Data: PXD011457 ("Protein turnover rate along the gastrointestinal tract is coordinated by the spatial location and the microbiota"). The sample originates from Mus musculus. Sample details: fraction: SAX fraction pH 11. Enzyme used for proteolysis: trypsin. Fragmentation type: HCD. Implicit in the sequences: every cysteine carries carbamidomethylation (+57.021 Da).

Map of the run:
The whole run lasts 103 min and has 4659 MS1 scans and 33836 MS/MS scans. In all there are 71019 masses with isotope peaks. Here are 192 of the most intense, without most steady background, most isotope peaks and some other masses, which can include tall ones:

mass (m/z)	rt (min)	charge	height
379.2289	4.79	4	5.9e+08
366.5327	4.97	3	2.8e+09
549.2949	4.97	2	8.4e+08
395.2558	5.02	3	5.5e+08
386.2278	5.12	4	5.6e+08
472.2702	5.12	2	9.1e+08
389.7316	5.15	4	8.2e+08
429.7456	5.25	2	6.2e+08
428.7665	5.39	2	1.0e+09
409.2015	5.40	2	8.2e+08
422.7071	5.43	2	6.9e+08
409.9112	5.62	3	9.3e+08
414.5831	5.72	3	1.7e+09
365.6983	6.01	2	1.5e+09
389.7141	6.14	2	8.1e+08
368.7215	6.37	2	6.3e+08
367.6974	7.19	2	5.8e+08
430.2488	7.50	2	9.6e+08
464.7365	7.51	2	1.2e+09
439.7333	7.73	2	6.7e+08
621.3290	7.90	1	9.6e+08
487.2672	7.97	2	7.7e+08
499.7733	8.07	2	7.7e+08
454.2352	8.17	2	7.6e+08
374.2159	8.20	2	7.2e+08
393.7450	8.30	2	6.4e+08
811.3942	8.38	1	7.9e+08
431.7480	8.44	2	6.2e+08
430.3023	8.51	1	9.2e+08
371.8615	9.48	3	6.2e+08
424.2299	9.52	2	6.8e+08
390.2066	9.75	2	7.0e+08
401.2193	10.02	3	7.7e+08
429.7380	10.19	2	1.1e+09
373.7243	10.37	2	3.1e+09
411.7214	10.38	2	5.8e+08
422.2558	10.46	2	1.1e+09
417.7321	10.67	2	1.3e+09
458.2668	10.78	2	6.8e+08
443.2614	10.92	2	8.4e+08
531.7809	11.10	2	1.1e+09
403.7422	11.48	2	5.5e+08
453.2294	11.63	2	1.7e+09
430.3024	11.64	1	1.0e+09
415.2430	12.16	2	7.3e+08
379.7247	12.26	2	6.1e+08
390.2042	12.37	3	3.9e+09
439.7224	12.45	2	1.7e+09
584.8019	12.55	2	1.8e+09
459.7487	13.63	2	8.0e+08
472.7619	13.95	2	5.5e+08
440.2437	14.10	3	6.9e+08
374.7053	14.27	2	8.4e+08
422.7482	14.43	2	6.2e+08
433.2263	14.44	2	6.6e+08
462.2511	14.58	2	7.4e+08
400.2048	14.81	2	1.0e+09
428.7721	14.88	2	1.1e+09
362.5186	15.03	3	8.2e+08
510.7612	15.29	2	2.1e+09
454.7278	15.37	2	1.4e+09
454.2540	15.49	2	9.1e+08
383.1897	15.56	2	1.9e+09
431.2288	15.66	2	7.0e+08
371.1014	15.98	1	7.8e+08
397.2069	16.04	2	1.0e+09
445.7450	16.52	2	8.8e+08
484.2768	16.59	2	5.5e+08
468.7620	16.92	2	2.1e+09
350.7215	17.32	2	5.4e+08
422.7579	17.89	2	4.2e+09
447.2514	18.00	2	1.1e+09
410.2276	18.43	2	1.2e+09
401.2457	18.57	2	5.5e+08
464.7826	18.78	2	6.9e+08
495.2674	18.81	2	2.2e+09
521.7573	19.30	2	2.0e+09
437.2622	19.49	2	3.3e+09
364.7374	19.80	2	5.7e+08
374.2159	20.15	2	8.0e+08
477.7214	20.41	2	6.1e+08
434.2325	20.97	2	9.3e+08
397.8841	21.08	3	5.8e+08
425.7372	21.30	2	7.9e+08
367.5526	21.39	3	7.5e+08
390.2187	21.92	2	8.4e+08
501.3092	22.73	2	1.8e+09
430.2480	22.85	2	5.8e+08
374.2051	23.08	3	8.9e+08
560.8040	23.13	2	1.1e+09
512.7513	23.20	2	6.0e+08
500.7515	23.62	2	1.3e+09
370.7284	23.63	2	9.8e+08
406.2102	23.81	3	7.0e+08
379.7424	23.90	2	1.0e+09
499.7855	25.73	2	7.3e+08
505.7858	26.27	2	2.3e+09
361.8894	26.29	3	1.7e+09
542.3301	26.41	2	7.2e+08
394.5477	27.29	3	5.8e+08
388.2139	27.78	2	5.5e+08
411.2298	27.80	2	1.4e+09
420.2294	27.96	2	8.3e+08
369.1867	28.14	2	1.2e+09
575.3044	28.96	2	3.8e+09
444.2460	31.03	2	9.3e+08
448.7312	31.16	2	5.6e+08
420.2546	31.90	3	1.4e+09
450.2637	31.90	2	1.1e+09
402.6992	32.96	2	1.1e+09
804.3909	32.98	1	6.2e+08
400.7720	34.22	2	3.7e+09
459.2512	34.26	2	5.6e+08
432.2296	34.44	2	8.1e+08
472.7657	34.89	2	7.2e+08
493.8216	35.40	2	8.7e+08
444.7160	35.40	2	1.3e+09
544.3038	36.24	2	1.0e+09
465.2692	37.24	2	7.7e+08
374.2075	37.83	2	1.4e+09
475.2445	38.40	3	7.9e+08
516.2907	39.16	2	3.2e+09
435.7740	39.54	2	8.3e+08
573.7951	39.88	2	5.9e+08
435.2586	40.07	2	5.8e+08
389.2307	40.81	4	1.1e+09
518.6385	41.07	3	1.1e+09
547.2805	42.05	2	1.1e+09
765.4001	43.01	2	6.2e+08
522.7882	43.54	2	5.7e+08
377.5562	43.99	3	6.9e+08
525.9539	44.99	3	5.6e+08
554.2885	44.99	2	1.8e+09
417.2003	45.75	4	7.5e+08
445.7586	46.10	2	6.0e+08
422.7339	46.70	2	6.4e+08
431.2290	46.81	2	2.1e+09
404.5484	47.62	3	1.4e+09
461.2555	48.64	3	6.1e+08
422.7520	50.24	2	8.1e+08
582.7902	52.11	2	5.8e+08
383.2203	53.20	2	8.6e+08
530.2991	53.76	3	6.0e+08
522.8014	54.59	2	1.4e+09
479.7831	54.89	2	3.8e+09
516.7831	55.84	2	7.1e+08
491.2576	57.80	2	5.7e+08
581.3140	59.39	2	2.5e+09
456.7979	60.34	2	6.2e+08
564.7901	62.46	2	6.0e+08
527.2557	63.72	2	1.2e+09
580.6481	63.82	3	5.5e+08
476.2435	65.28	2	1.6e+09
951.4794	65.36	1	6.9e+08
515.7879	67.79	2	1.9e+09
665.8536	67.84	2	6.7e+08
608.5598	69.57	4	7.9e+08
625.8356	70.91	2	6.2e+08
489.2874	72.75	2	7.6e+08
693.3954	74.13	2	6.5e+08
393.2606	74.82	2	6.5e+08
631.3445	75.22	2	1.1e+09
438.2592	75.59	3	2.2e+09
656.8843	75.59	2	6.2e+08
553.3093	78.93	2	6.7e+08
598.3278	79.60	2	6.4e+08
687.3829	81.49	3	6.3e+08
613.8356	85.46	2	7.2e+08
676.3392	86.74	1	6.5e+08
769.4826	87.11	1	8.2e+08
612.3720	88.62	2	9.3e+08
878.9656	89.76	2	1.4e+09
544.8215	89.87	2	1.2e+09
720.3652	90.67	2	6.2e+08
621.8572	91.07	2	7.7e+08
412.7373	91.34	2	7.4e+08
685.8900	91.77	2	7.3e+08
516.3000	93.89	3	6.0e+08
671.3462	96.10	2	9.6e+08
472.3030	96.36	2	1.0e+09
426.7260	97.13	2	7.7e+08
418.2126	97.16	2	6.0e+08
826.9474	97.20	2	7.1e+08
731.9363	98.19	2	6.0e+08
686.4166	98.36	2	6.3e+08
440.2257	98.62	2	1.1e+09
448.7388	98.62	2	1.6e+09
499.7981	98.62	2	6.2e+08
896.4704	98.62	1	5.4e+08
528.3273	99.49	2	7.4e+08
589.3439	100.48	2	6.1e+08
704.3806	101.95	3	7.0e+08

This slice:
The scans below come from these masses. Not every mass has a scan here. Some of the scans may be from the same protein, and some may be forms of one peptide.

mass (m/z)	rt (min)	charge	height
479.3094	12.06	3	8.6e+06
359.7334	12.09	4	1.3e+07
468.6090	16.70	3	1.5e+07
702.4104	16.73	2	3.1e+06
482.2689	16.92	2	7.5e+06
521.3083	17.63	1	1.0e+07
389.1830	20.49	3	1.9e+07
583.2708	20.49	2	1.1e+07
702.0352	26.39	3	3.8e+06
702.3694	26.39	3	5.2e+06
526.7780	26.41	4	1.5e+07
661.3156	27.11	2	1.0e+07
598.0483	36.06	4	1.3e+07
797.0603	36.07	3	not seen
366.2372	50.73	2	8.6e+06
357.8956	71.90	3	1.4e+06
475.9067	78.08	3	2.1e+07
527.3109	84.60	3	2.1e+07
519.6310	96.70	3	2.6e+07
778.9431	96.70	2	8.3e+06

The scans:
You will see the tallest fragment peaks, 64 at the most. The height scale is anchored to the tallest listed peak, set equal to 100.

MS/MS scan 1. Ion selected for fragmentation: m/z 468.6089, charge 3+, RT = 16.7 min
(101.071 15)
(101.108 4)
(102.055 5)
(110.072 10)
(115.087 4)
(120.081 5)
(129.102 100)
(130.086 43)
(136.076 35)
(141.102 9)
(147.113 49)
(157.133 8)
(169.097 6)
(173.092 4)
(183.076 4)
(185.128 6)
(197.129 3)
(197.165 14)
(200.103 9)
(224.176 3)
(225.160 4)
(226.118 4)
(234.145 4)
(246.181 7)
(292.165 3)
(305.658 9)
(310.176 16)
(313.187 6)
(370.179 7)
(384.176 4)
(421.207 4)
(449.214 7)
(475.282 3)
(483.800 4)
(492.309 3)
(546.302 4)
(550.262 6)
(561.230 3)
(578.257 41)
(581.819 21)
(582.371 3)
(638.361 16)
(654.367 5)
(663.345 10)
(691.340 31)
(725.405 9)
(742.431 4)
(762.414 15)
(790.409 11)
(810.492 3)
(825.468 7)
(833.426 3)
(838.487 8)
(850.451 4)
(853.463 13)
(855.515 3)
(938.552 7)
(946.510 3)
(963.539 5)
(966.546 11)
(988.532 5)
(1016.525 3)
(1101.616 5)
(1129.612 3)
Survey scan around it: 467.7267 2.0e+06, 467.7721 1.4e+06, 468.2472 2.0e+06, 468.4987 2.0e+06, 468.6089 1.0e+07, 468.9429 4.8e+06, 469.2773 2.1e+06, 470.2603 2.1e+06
Top candidate: KLAQIRQQQYK, 99%
From: Talin-1 (Tln1, P26039)
What each peak is: 101.07 is Imm-Q, 101.11 is a(1), 129.10 is y(1)-H2O, 130.09 is y(1)-NH3, 136.08 is Imm-Y, 147.11 is y(1), 224.18 is b(2)-H2O, 225.16 is b(2)-NH3, 292.17 is y(2)-H2O, 310.18 is y(2), 313.19 is LAQ internal, 421.21 is y(3)-NH3, 475.28 is b(8)-NH3++, 483.80 is b(8)++, 546.30 is y(8)++, 581.82 is y(9)++, 638.36 is y(10)++, 833.43 is y(6)-NH3, 850.45 is y(6), 946.51 is y(7)-NH3, 963.54 is y(7)
Probable second peptide in the scan: RYEEIVK [z=2] - 246.18 is y(2), 449.21 is b(3), 578.26 is b(4), 691.34 is b(5), 790.41 is b(6)

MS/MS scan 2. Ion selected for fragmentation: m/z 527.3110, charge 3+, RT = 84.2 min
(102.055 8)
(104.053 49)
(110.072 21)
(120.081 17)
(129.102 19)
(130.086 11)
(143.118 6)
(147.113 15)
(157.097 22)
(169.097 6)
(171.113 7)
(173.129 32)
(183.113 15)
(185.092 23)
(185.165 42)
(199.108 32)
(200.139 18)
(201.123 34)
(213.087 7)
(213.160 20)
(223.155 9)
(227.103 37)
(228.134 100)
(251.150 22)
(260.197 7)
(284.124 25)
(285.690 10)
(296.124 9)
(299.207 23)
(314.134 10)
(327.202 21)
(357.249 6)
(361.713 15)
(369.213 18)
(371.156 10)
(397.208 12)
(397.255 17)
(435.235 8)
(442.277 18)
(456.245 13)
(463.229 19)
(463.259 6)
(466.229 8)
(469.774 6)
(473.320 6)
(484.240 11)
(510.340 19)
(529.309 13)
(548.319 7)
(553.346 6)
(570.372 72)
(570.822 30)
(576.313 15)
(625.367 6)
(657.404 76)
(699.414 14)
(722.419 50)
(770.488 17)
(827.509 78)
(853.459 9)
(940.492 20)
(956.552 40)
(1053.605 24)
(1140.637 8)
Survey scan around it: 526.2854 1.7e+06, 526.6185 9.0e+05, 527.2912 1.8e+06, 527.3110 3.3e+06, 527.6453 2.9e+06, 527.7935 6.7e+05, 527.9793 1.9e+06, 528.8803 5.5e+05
Top candidate: GGLVISPEGLSPAVRK, 99%
From: Acyl-CoA dehydrogenase family member 10 (Acad10, Q8K370)
What each peak is: 102.06 is Imm-E, 129.10 is y(1)-H2O, 130.09 is y(1)-NH3, 147.11 is y(1), 200.14 is a(3), 228.13 is b(3), 284.12 is PEG internal, 285.69 is y(5)++, 296.12 is SPE-H2O internal, 299.21 is a(4), 314.13 is SPE internal, 327.20 is b(4), 369.21 is LSPA internal, 371.16 is SPEG internal, 397.21 is PEGL internal, 469.77 is y(9)-H2O++, 473.32 is y(4), 484.24 is PEGLS internal, 553.35 is y(5)-NH3, 570.37 is y(5), 570.82 is y(11)++, 657.40 is y(6), 770.49 is y(7), 827.51 is y(8), 956.55 is y(9), 1053.61 is y(10), 1140.64 is y(11)

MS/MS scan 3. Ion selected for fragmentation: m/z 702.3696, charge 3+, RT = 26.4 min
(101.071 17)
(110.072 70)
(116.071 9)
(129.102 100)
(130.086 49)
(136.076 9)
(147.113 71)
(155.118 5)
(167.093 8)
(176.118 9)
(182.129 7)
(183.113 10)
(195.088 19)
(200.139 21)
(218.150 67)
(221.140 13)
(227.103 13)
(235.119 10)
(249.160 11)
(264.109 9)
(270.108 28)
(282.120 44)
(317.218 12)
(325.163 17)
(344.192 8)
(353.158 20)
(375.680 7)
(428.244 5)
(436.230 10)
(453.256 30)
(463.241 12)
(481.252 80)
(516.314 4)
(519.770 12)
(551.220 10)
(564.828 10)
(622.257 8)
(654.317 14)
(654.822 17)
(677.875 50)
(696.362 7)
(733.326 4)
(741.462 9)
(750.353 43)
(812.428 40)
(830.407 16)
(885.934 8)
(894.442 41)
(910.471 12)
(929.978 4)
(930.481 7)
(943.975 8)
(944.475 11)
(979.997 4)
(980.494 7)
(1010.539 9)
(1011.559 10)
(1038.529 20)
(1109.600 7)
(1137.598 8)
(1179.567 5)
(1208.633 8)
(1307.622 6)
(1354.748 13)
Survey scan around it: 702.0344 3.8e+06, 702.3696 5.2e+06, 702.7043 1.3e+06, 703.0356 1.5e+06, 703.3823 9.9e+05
Top candidate: KASGHPGDPESQQRLAQVAK as its M+1 isotope, 99%
From: Talin-1 (Tln1, P26039)
What each peak is: 101.07 is Imm-Q, 110.07 is Imm-H, 129.10 is y(1)-H2O, 130.09 is y(1)-NH3, 147.11 is y(1), 167.09 is GH-CO internal, 182.13 is b(2)-H2O, 183.11 is b(2)-NH3, 195.09 is GH internal, 200.14 is b(2), 218.15 is y(2), 227.10 is PE internal, 235.12 is HP internal, 264.11 is SGH-H2O internal, 270.11 is PGD internal, 282.12 is SGH internal, 317.22 is y(3), 344.19 is b(4), 353.16 is ASGH internal, 375.68 is b(8)++, 453.26 is a(5), 463.24 is b(5)-H2O, 481.25 is b(5), 516.31 is y(5), 564.83 is y(10)++, 677.88 is y(12)++, 696.36 is precursor-NH3+++, 733.33 is b(8)-NH3, 750.35 is b(8), 812.43 is y(15)++, 830.41 is b(16)++, 885.93 is b(17)-NH3++, 894.44 is b(17)++, 943.98 is b(18)++, 944.48 is y(18)-NH3++, 1354.75 is y(12)

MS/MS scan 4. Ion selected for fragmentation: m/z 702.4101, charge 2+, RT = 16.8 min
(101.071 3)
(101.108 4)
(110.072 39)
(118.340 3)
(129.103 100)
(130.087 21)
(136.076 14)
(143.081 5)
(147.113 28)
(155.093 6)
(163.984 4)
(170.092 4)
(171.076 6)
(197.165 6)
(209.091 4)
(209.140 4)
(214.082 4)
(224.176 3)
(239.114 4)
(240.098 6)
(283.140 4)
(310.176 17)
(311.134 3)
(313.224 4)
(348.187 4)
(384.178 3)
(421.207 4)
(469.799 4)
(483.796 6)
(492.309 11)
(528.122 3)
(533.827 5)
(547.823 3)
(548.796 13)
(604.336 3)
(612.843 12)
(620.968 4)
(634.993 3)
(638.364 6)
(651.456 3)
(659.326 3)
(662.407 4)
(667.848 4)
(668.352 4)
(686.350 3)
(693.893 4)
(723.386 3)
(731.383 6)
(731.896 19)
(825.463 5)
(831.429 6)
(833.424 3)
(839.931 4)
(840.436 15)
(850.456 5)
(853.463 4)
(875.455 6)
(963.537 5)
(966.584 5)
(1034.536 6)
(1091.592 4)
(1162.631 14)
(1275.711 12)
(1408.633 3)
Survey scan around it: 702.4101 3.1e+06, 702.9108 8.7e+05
The same neutral mass as scan 1, at another charge and at about the same time. Shared peaks include scan 1's b(8)++, y(1), y(2), y(6), y(7) and y(10)++.
Top candidate: KLAQIRQQQYK, 99%
From: Talin-1 (Tln1, P26039)
What each peak is: 101.07 is Imm-Q, 101.11 is a(1), 129.10 is y(1)-H2O, 130.09 is y(1)-NH3, 136.08 is Imm-Y, 147.11 is y(1), 224.18 is b(2)-H2O, 310.18 is y(2), 313.22 is b(3), 421.21 is y(3)-NH3, 483.80 is b(8)++, 547.82 is b(9)++, 638.36 is y(10)++, 693.89 is precursor-NH3++, 833.42 is y(6)-NH3, 850.46 is y(6), 963.54 is y(7), 966.58 is b(8), 1091.59 is y(8), 1162.63 is y(9), 1275.71 is y(10)

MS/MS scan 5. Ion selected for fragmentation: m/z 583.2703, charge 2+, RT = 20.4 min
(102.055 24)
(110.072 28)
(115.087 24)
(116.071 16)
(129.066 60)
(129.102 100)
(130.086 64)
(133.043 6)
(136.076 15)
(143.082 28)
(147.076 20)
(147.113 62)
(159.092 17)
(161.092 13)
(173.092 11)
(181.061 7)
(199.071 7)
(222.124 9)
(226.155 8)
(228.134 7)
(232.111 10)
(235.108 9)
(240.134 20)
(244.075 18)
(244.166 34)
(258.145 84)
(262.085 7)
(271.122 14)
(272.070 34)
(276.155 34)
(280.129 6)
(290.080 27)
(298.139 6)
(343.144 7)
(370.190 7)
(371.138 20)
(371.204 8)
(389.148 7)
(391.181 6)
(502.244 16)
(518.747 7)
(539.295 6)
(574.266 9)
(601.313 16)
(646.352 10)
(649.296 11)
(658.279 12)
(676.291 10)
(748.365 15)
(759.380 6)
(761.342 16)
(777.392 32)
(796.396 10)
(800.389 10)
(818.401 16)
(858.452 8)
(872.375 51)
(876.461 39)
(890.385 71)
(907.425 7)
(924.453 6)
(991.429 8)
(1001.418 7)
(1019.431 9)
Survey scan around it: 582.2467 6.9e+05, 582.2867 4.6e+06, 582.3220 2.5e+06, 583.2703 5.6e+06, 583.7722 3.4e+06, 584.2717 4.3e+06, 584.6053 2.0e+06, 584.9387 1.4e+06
Top candidate: ECVMRVDEK, 99%
From: Talin-1 (Tln1, P26039)
What each peak is: 102.06 is a(1), 129.10 is y(1)-H2O, 130.09 is y(1)-NH3, 133.04 is Imm-C(cam), 147.11 is y(1), 258.15 is y(2)-H2O, 262.09 is a(2), 272.07 is b(2)-H2O, 276.16 is y(2), 290.08 is b(2), 371.14 is b(3)-H2O, 371.20 is RVD internal, 389.15 is b(3), 391.18 is y(3), 502.24 is MRVD internal, 518.75 is y(8)++, 574.27 is precursor-H2O++, 646.35 is y(5), 658.28 is b(5)-H2O, 676.29 is b(5), 759.38 is y(6)-H2O, 777.39 is y(6), 858.45 is y(7)-H2O, 872.38 is b(7)-H2O, 876.46 is y(7), 890.39 is b(7), 991.43 is a(8), 1001.42 is b(8)-H2O, 1019.43 is b(8)

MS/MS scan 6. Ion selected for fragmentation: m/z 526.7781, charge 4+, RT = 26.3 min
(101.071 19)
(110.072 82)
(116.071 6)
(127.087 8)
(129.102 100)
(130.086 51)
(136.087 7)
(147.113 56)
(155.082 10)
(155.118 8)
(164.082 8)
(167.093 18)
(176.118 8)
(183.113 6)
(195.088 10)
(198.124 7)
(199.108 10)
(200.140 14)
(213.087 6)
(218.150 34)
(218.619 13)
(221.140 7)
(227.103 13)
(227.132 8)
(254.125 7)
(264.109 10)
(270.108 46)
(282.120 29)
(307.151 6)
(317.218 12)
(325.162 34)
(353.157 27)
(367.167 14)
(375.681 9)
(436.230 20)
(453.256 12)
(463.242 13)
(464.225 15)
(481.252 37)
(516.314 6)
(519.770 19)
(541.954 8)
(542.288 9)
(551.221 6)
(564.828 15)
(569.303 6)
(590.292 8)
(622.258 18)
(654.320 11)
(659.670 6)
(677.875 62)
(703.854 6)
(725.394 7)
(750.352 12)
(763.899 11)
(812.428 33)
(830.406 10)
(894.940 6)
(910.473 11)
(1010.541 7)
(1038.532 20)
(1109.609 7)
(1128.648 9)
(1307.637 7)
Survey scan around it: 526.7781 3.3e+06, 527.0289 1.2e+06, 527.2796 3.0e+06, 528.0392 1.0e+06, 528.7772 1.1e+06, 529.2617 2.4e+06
Top candidate: KASGHPGDPESQQRLAQVAK, 99%
From: Talin-1 (Tln1, P26039)
What each peak is: 101.07 is Imm-Q, 110.07 is Imm-H, 127.09 is PG-CO internal, 129.10 is y(1)-H2O, 130.09 is y(1)-NH3, 147.11 is y(1), 155.08 is PG internal, 167.09 is GH-CO internal, 183.11 is b(2)-NH3, 195.09 is GH internal, 199.11 is PE-CO internal, 200.14 is b(2), 213.09 is DP internal, 218.15 is y(2), 227.10 is PE internal, 264.11 is SGH-H2O internal, 270.11 is PGD internal, 282.12 is SGH internal, 317.22 is y(3), 353.16 is ASGH internal, 367.17 is b(8)-NH3++, 375.68 is b(8)++, 453.26 is a(5), 463.24 is b(5)-H2O, 464.23 is b(5)-NH3, 481.25 is b(5), 516.31 is y(5), 541.95 is y(15)+++, 542.29 is y(15)+++ iso1, 564.83 is y(10)++, 677.88 is y(12)++, 750.35 is b(8), 763.90 is y(14)++, 812.43 is y(15)++, 830.41 is b(16)++, 1128.65 is y(10)

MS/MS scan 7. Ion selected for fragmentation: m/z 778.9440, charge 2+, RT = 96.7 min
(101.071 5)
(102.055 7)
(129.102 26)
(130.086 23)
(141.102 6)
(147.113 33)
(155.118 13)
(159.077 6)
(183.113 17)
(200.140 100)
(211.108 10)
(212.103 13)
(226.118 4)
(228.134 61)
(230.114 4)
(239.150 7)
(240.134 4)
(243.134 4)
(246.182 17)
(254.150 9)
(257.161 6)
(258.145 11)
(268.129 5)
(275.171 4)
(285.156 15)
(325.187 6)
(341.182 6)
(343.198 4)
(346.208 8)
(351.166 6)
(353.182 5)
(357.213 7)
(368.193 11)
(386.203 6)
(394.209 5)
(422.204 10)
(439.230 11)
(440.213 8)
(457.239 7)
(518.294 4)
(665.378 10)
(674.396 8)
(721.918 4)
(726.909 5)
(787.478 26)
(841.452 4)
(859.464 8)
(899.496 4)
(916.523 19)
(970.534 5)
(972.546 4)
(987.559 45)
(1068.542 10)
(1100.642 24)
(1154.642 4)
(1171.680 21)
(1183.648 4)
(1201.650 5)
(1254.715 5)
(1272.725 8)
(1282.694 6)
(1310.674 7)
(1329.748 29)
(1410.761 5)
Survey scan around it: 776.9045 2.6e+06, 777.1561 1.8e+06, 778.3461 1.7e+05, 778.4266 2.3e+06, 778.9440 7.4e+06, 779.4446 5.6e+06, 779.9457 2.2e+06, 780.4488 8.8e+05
Top candidate: NLGTALAELRTAAQK, 99%
From: Talin-1 (Tln1, P26039)
What each peak is: 101.07 is Imm-Q, 102.06 is Imm-E, 129.10 is y(1)-H2O, 130.09 is y(1)-NH3, 147.11 is y(1), 159.08 is GT internal, 200.14 is a(2), 211.11 is b(2)-NH3, 212.10 is GTA-H2O internal, 228.13 is b(2), 230.11 is GTA internal, 243.13 is EL internal, 257.16 is a(3), 258.15 is y(2)-NH3, 268.13 is b(3)-NH3, 275.17 is y(2), 285.16 is b(3), 343.20 is LGTA internal, 346.21 is y(3), 357.21 is TALA internal, 368.19 is b(4)-H2O, 386.20 is b(4), 439.23 is b(5)-H2O, 440.21 is b(5)-NH3, 457.24 is b(5), 518.29 is y(5), 665.38 is y(13)++, 674.40 is y(6), 721.92 is y(14)++, 787.48 is y(7), 899.50 is y(8)-NH3, 916.52 is y(8), 970.53 is y(9)-NH3, 987.56 is y(9), 1100.64 is y(10), 1171.68 is y(11), 1254.72 is y(12)-H2O, 1272.73 is y(12), 1329.75 is y(13), 1410.76 is b(14)

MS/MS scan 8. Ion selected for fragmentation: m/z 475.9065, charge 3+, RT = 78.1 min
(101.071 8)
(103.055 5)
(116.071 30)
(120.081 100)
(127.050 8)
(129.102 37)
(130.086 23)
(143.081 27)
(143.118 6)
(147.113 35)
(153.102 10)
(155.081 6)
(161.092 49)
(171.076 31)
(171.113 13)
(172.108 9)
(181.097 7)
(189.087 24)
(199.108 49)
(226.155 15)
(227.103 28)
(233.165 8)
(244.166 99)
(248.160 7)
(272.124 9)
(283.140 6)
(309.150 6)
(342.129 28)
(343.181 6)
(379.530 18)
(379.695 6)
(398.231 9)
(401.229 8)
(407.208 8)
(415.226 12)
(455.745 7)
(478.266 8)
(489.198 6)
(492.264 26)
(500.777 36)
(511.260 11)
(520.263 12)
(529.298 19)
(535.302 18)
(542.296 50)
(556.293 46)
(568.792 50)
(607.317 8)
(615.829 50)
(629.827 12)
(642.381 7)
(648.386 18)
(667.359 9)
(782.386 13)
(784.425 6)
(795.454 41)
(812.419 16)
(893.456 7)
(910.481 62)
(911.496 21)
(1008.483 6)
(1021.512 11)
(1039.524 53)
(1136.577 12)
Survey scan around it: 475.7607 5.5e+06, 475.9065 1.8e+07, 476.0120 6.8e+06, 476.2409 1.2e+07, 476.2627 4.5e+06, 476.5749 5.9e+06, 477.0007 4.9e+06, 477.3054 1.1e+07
Top candidate: TSTPEDFIRMTK, 99%
From: Talin-1 (Tln1, P26039)
What each peak is: 116.07 is y(2)-NH3++, 120.08 is Imm-F, 129.10 is y(1)-H2O, 130.09 is y(1)-NH3, 147.11 is y(1), 161.09 is a(2), 171.08 is b(2)-H2O, 171.11 is TP-CO internal, 181.10 is y(3)-H2O++, 189.09 is b(2), 199.11 is TP internal, 227.10 is PE internal, 248.16 is y(2), 272.12 is b(3)-H2O, 342.13 is PED internal, 379.53 is y(9)+++, 398.23 is y(6)++, 455.75 is y(7)++, 489.20 is PEDF internal, 511.26 is y(8)-H2O++, 520.26 is y(8)++, 535.30 is y(4), 568.79 is y(9)++, 648.39 is y(5), 795.45 is y(6), 893.46 is y(7)-NH3, 910.48 is y(7), 1021.51 is y(8)-H2O, 1039.52 is y(8), 1136.58 is y(9)

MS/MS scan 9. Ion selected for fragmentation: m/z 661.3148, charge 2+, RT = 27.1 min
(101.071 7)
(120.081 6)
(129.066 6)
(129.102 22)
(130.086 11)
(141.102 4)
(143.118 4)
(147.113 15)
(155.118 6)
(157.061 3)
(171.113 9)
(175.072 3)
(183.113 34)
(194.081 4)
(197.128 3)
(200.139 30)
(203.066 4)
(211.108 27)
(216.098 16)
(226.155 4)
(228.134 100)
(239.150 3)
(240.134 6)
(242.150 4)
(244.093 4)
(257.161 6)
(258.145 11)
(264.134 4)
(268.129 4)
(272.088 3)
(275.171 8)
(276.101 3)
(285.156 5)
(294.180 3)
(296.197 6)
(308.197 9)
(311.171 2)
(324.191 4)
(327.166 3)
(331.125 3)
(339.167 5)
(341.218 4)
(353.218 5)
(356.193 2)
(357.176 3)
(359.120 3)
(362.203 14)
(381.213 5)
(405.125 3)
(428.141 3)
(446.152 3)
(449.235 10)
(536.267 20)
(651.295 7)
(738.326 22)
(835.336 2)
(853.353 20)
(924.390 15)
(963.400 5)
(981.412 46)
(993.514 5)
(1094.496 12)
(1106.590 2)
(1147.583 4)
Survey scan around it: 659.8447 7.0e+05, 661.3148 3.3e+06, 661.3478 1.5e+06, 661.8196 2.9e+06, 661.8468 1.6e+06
Top candidate: LNLGADSDSSSQK, 99%
From: Serine/threonine-protein kinase N1 (Pkn1, P70268)
What each peak is: 101.07 is Imm-Q, 129.07 is GA internal, 129.10 is y(1)-H2O, 130.09 is y(1)-NH3, 143.12 is LG-CO internal, 147.11 is y(1), 157.06 is SS-H2O internal, 171.11 is LG internal, 175.07 is SS internal, 200.14 is a(2), 203.07 is DS internal, 211.11 is b(2)-NH3, 216.10 is SQ internal, 228.13 is b(2), 242.15 is LGA internal, 244.09 is GAD internal, 257.16 is y(2)-H2O, 258.15 is y(2)-NH3, 275.17 is y(2), 285.16 is NLG internal, 324.19 is b(3)-NH3, 331.13 is GADS internal, 341.22 is b(3), 356.19 is NLGA internal, 357.18 is LGAD internal, 362.20 is y(3), 381.21 is b(4)-NH3, 405.13 is DSDS internal, 449.24 is y(4), 536.27 is y(5), 651.30 is y(6), 738.33 is y(7), 835.34 is y(8)-H2O, 853.35 is y(8), 924.39 is y(9), 963.40 is y(10)-H2O, 981.41 is y(10), 1094.50 is y(11)

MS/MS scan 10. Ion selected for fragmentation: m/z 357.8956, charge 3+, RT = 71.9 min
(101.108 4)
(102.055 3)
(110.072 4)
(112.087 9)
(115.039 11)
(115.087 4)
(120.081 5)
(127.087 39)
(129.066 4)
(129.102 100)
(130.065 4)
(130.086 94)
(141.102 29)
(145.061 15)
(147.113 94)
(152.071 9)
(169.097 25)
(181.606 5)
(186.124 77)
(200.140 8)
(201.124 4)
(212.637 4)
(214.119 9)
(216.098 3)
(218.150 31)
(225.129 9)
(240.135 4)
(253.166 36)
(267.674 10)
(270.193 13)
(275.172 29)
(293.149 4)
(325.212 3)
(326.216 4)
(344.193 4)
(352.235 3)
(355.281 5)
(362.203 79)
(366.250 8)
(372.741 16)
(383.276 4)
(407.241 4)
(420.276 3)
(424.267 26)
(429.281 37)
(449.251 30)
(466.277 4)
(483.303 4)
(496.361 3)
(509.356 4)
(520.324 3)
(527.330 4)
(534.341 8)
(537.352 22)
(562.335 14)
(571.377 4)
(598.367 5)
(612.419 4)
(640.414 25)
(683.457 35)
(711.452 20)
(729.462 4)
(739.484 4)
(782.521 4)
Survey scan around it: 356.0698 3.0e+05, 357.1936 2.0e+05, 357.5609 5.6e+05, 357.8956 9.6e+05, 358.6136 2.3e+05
Top candidate: NVLRLLSGAK as its M+1 isotope, 99%
From: Serine/threonine-protein kinase N1 (Pkn1, P70268)
What each peak is: 101.11 is Imm-K, 112.09 is Imm-R-NH3, 129.07 is GA internal, 129.10 is y(1)-H2O, 130.09 is y(1)-NH3, 145.06 is SG internal, 147.11 is y(1), 181.61 is y(4)++, 186.12 is a(2), 200.14 is y(2)-H2O, 201.12 is y(2)-NH3, 214.12 is b(2), 216.10 is SGA internal, 218.15 is y(2), 270.19 is LR internal, 275.17 is y(3), 344.19 is y(4)-H2O, 362.20 is y(4), 372.74 is y(7)++, 383.28 is LRL internal, 420.28 is y(8)-H2O++, 429.28 is y(8)++, 466.28 is b(4)-NH3, 483.30 is b(4), 496.36 is LRLL internal

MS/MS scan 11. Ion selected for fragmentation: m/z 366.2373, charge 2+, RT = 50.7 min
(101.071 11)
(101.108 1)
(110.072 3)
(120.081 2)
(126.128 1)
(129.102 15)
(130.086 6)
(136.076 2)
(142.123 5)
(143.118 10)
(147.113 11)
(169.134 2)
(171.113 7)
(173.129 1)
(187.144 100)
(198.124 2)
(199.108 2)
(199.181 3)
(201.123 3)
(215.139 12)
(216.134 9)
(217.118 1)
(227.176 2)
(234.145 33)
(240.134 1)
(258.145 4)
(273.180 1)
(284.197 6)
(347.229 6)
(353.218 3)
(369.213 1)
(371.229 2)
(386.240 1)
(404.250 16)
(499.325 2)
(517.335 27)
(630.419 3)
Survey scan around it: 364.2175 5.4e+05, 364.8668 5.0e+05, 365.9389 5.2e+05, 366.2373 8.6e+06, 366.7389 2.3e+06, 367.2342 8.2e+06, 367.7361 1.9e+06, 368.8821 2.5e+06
Top candidate: TLLGLSK, 99%
From: Nuclear pore complex protein Nup133 (Nup133, Q8R0G9)
What each peak is: 101.11 is Imm-K, 129.10 is y(1)-H2O, 130.09 is y(1)-NH3, 143.12 is LG-CO internal, 147.11 is y(1), 171.11 is LG internal, 173.13 is LS-CO internal, 187.14 is a(2), 199.18 is LL-CO internal, 201.12 is LS internal, 215.14 is b(2), 216.13 is y(2)-H2O, 217.12 is y(2)-NH3, 227.18 is LL internal, 234.15 is y(2), 240.13 is GLS-H2O internal, 258.15 is GLS internal, 284.20 is LLG internal, 347.23 is y(3), 371.23 is LGLS internal, 386.24 is y(4)-H2O, 404.25 is y(4), 499.33 is y(5)-H2O, 517.34 is y(5), 630.42 is y(6)

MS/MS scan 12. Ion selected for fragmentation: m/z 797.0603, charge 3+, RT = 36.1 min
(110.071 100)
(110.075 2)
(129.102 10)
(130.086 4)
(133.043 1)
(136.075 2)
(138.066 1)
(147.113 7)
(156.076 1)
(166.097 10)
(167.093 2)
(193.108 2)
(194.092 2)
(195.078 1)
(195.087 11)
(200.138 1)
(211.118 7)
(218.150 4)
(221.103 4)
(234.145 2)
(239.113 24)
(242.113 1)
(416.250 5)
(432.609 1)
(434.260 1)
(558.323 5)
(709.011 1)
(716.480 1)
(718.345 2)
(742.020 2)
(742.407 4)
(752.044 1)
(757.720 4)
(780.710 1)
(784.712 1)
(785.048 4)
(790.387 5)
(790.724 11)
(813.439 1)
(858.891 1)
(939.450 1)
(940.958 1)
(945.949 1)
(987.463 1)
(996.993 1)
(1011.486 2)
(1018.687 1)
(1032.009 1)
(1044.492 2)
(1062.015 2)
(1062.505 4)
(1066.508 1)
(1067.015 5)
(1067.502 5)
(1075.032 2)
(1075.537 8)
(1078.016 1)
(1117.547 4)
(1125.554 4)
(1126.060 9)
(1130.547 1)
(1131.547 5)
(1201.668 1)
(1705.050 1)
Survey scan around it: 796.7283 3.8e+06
Top candidate: HTSALCNSCRLASARTANPTAK as its M+2 isotope, 85%; else HTSALCNSCRLASARTAN(+0.98)PTAK as its M+1 isotope, 5%
From: Talin-1 (Tln1, P26039)
What each peak is, assuming the first: 110.07 is Imm-H, 129.10 is y(1)-H2O, 130.09 is y(1)-NH3, 133.04 is Imm-C(cam), 147.11 is y(1), 200.14 is y(2)-H2O, 211.12 is a(2), 218.15 is y(2), 221.10 is b(2)-H2O, 239.11 is b(2), 416.25 is y(4), 790.39 is precursor-H2O+++, 790.72 is precursor-NH3+++, 939.45 is y(17)++, 1075.03 is y(20)++, 1075.54 is y(20)++ iso1, 1125.55 is y(21)++, 1126.06 is y(21)++ iso1

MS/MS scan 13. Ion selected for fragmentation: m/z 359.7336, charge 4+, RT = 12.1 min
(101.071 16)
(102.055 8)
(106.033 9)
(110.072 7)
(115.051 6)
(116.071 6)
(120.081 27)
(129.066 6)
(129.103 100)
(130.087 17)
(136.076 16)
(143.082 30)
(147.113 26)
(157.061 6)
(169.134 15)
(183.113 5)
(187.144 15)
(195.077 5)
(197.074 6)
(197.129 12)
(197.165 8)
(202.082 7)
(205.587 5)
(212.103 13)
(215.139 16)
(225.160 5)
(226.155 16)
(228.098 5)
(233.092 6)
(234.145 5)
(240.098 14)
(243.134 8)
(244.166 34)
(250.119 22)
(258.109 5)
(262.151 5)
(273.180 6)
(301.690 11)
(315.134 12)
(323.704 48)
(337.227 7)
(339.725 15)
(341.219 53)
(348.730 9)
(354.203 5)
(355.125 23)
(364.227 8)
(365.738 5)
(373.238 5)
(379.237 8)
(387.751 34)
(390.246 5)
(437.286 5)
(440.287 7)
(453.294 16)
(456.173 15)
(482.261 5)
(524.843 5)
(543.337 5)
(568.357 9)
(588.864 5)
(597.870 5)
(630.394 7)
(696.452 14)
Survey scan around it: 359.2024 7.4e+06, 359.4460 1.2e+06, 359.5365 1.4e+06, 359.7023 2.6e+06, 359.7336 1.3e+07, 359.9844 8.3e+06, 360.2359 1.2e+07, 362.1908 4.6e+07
Top candidate: KLEQLKPRAKPK, 90%
From: Talin-1 (Tln1, P26039) (or a close relative)
What each peak is: 101.07 is Imm-Q, 102.06 is Imm-E, 129.10 is y(1)-H2O, 130.09 is y(1)-NH3, 147.11 is y(1), 225.16 is b(2)-NH3, 226.16 is y(2)-H2O, 244.17 is y(2), 348.73 is y(6)++, 354.20 is b(3)-NH3, 482.26 is b(4)-NH3, 588.86 is y(10)-H2O++, 597.87 is y(10)++, 696.45 is y(6)

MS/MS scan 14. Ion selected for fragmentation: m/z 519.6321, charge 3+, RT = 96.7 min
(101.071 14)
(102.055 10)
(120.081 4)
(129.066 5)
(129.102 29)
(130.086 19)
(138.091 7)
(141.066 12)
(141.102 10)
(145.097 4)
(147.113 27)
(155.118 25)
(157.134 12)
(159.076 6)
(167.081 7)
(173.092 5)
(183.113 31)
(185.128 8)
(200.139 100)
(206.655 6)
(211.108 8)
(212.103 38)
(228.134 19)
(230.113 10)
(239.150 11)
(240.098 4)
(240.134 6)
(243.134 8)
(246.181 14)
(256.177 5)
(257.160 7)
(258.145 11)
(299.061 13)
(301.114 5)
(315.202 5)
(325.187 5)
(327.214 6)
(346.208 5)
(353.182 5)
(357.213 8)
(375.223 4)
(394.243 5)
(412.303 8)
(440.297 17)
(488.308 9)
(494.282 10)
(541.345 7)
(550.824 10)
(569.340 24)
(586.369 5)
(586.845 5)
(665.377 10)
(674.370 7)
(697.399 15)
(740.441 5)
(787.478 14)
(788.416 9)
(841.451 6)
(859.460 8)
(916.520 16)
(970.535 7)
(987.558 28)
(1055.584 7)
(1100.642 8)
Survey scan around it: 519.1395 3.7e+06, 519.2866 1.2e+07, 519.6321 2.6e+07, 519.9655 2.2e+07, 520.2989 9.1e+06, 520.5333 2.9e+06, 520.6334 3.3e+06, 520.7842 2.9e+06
Same neutral mass as scan 7, in a different charge state and at about the same time. The peaks in common include scan 7's b(2), y(1), y(3), y(7), y(8), y(9), y(10) and y(13)++.
Top candidate: NLGTALAELRTAAQK, 99%
From: Talin-1 (Tln1, P26039)
What each peak is: 101.07 is Imm-Q, 102.06 is Imm-E, 129.10 is y(1)-H2O, 130.09 is y(1)-NH3, 138.09 is y(2)++, 147.11 is y(1), 200.14 is a(2), 211.11 is b(2)-NH3, 212.10 is GTA-H2O internal, 228.13 is b(2), 230.11 is GTA internal, 257.16 is a(3), 258.15 is y(2)-NH3, 346.21 is y(3), 357.21 is TALA internal, 394.24 is y(7)++, 494.28 is y(9)++, 550.82 is y(10)++, 665.38 is y(13)++, 787.48 is y(7), 916.52 is y(8), 970.54 is y(9)-NH3, 987.56 is y(9), 1100.64 is y(10)
Probable second peptide in the scan: VRALEQANGELEVK [z=3] - 246.18 is y(2), 256.18 is b(2), 327.21 is b(3), 375.22 is y(3), 440.30 is b(4), 488.31 is y(4), 569.34 is b(5), 674.37 is y(6), 697.40 is b(6), 788.42 is y(7)

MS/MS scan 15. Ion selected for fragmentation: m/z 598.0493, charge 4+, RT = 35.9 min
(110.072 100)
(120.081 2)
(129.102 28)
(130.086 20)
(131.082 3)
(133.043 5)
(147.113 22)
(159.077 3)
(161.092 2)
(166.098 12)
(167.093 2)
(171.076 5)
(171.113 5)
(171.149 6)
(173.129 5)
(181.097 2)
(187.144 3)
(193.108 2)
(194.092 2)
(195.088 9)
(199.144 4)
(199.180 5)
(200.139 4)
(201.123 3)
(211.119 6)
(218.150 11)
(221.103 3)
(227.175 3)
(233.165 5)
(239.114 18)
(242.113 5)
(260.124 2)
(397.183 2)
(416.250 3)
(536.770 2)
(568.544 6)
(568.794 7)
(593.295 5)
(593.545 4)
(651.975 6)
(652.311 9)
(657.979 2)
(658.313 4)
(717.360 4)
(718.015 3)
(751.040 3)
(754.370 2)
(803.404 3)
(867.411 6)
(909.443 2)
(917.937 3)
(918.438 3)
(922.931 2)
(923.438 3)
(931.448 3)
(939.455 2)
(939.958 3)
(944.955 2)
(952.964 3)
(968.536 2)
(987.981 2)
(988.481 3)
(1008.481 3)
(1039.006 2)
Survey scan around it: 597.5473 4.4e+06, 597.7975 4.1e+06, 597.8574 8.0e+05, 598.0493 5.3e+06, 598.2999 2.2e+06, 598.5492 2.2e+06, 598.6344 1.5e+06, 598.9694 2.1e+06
Top candidate: HTSALCNSCRLASARTANPTAK as its M+2 isotope, 90%
From: Talin-1 (Tln1, P26039)
What each peak is: 110.07 is Imm-H, 129.10 is y(1)-H2O, 130.09 is y(1)-NH3, 131.08 is SA-CO internal, 133.04 is Imm-C(cam), 147.11 is y(1), 159.08 is SA internal, 200.14 is y(2)-H2O, 201.12 is y(2)-NH3, 211.12 is a(2), 218.15 is y(2), 221.10 is b(2)-H2O, 239.11 is b(2), 242.11 is TSA-H2O internal, 260.12 is TSA internal, 397.18 is b(4), 416.25 is y(4), 593.30 is precursor-NH3++++, 593.55 is precursor-NH3++++ iso1, 657.98 is b(18)+++, 658.31 is b(18)+++ iso1, 939.46 is y(17)++, 939.96 is y(17)++ iso1

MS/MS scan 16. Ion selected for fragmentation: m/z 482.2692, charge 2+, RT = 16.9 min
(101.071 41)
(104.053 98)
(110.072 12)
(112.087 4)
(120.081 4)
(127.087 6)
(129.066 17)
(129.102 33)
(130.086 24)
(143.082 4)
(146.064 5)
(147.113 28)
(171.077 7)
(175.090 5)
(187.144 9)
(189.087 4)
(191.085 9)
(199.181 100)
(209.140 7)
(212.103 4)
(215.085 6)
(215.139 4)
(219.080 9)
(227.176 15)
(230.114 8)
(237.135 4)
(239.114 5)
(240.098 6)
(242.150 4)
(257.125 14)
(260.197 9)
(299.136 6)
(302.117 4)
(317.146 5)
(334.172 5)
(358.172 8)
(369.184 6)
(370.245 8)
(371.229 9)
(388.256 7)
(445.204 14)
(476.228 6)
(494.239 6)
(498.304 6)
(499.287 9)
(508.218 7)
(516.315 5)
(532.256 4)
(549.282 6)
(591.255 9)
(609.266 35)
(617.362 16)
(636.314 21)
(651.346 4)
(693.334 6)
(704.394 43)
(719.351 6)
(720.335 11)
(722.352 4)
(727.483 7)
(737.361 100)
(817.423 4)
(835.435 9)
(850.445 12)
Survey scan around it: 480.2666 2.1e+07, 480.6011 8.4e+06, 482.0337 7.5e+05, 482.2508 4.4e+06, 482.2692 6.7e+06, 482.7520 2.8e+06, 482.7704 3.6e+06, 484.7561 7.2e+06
Top candidate: LITSMRDK, 99%
From: Talin-1 (Tln1, P26039)
What each peak is: 104.05 is Imm-M, 112.09 is Imm-R-NH3, 129.10 is y(1)-H2O, 130.09 is y(1)-NH3, 147.11 is y(1), 171.08 is TS-H2O internal, 187.14 is IT-CO internal, 189.09 is TS internal, 191.09 is SM-CO internal, 199.18 is a(2), 215.14 is IT internal, 219.08 is SM internal, 227.18 is b(2), 369.18 is y(6)++, 476.23 is TSMR internal, 532.26 is y(4)-NH3, 549.28 is y(4), 636.31 is y(5), 719.35 is y(6)-H2O, 720.34 is y(6)-NH3, 737.36 is y(6), 817.42 is b(7), 850.45 is y(7)
Probable second peptide in the scan: GAMSTQQIK [z=2] - 129.07 is b(2), 260.20 is y(2), 388.26 is y(3), 516.32 is y(4), 617.36 is y(5), 704.39 is y(6), 835.44 is y(7)

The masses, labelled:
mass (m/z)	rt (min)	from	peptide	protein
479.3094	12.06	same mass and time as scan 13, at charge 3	KLEQLKPRAKPK	Tln1 (or a close relative)
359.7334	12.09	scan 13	KLEQLKPRAKPK	Tln1 (or a close relative)
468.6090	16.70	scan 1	KLAQIRQQQYK	Tln1
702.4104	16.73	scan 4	KLAQIRQQQYK	Tln1
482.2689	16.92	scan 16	LITSMRDK	Tln1
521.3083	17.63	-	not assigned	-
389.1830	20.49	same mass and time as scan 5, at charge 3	ECVMRVDEK	Tln1
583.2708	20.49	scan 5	ECVMRVDEK	Tln1
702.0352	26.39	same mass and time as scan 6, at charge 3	KASGHPGDPESQQRLAQVAK	Tln1
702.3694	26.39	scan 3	KASGHPGDPESQQRLAQVAK as its M+1 isotope	Tln1
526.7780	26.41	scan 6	KASGHPGDPESQQRLAQVAK	Tln1
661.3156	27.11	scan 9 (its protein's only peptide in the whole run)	LNLGADSDSSSQK	Pkn1 (rests on one peptide)
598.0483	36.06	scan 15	HTSALCNSCRLASARTANPTAK as its M+2 isotope	Tln1
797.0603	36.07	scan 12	HTSALCNSCRLASARTANPTAK as its M+2 isotope	Tln1
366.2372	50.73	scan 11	TLLGLSK	Nup133
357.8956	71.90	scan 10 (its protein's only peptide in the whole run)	NVLRLLSGAK as its M+1 isotope	Pkn1 (rests on one peptide)
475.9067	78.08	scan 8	TSTPEDFIRMTK	Tln1
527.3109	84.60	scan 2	GGLVISPEGLSPAVRK	Acad10
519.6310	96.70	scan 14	NLGTALAELRTAAQK	Tln1
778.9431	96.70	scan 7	NLGTALAELRTAAQK	Tln1

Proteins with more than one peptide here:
- Scans 1, 3, 4, 5, 6, 7, 8, 12, 13, 14, 15 and 16: 8 peptides of Talin-1 (Tln1, P26039). These scans cover residues 335-343, 1026-1040, 1171-1190, 1501-1522, 1647-1654, 2169-2180, 2322-2333 and 2521-2531 of its 2541 residues. 1 of the peptides could also come from a close relative.
- Scans 9 and 10: 2 peptides of Serine/threonine-protein kinase N1 (Pkn1, P70268). These scans cover residues 237-246 and 556-568 of its 946 residues.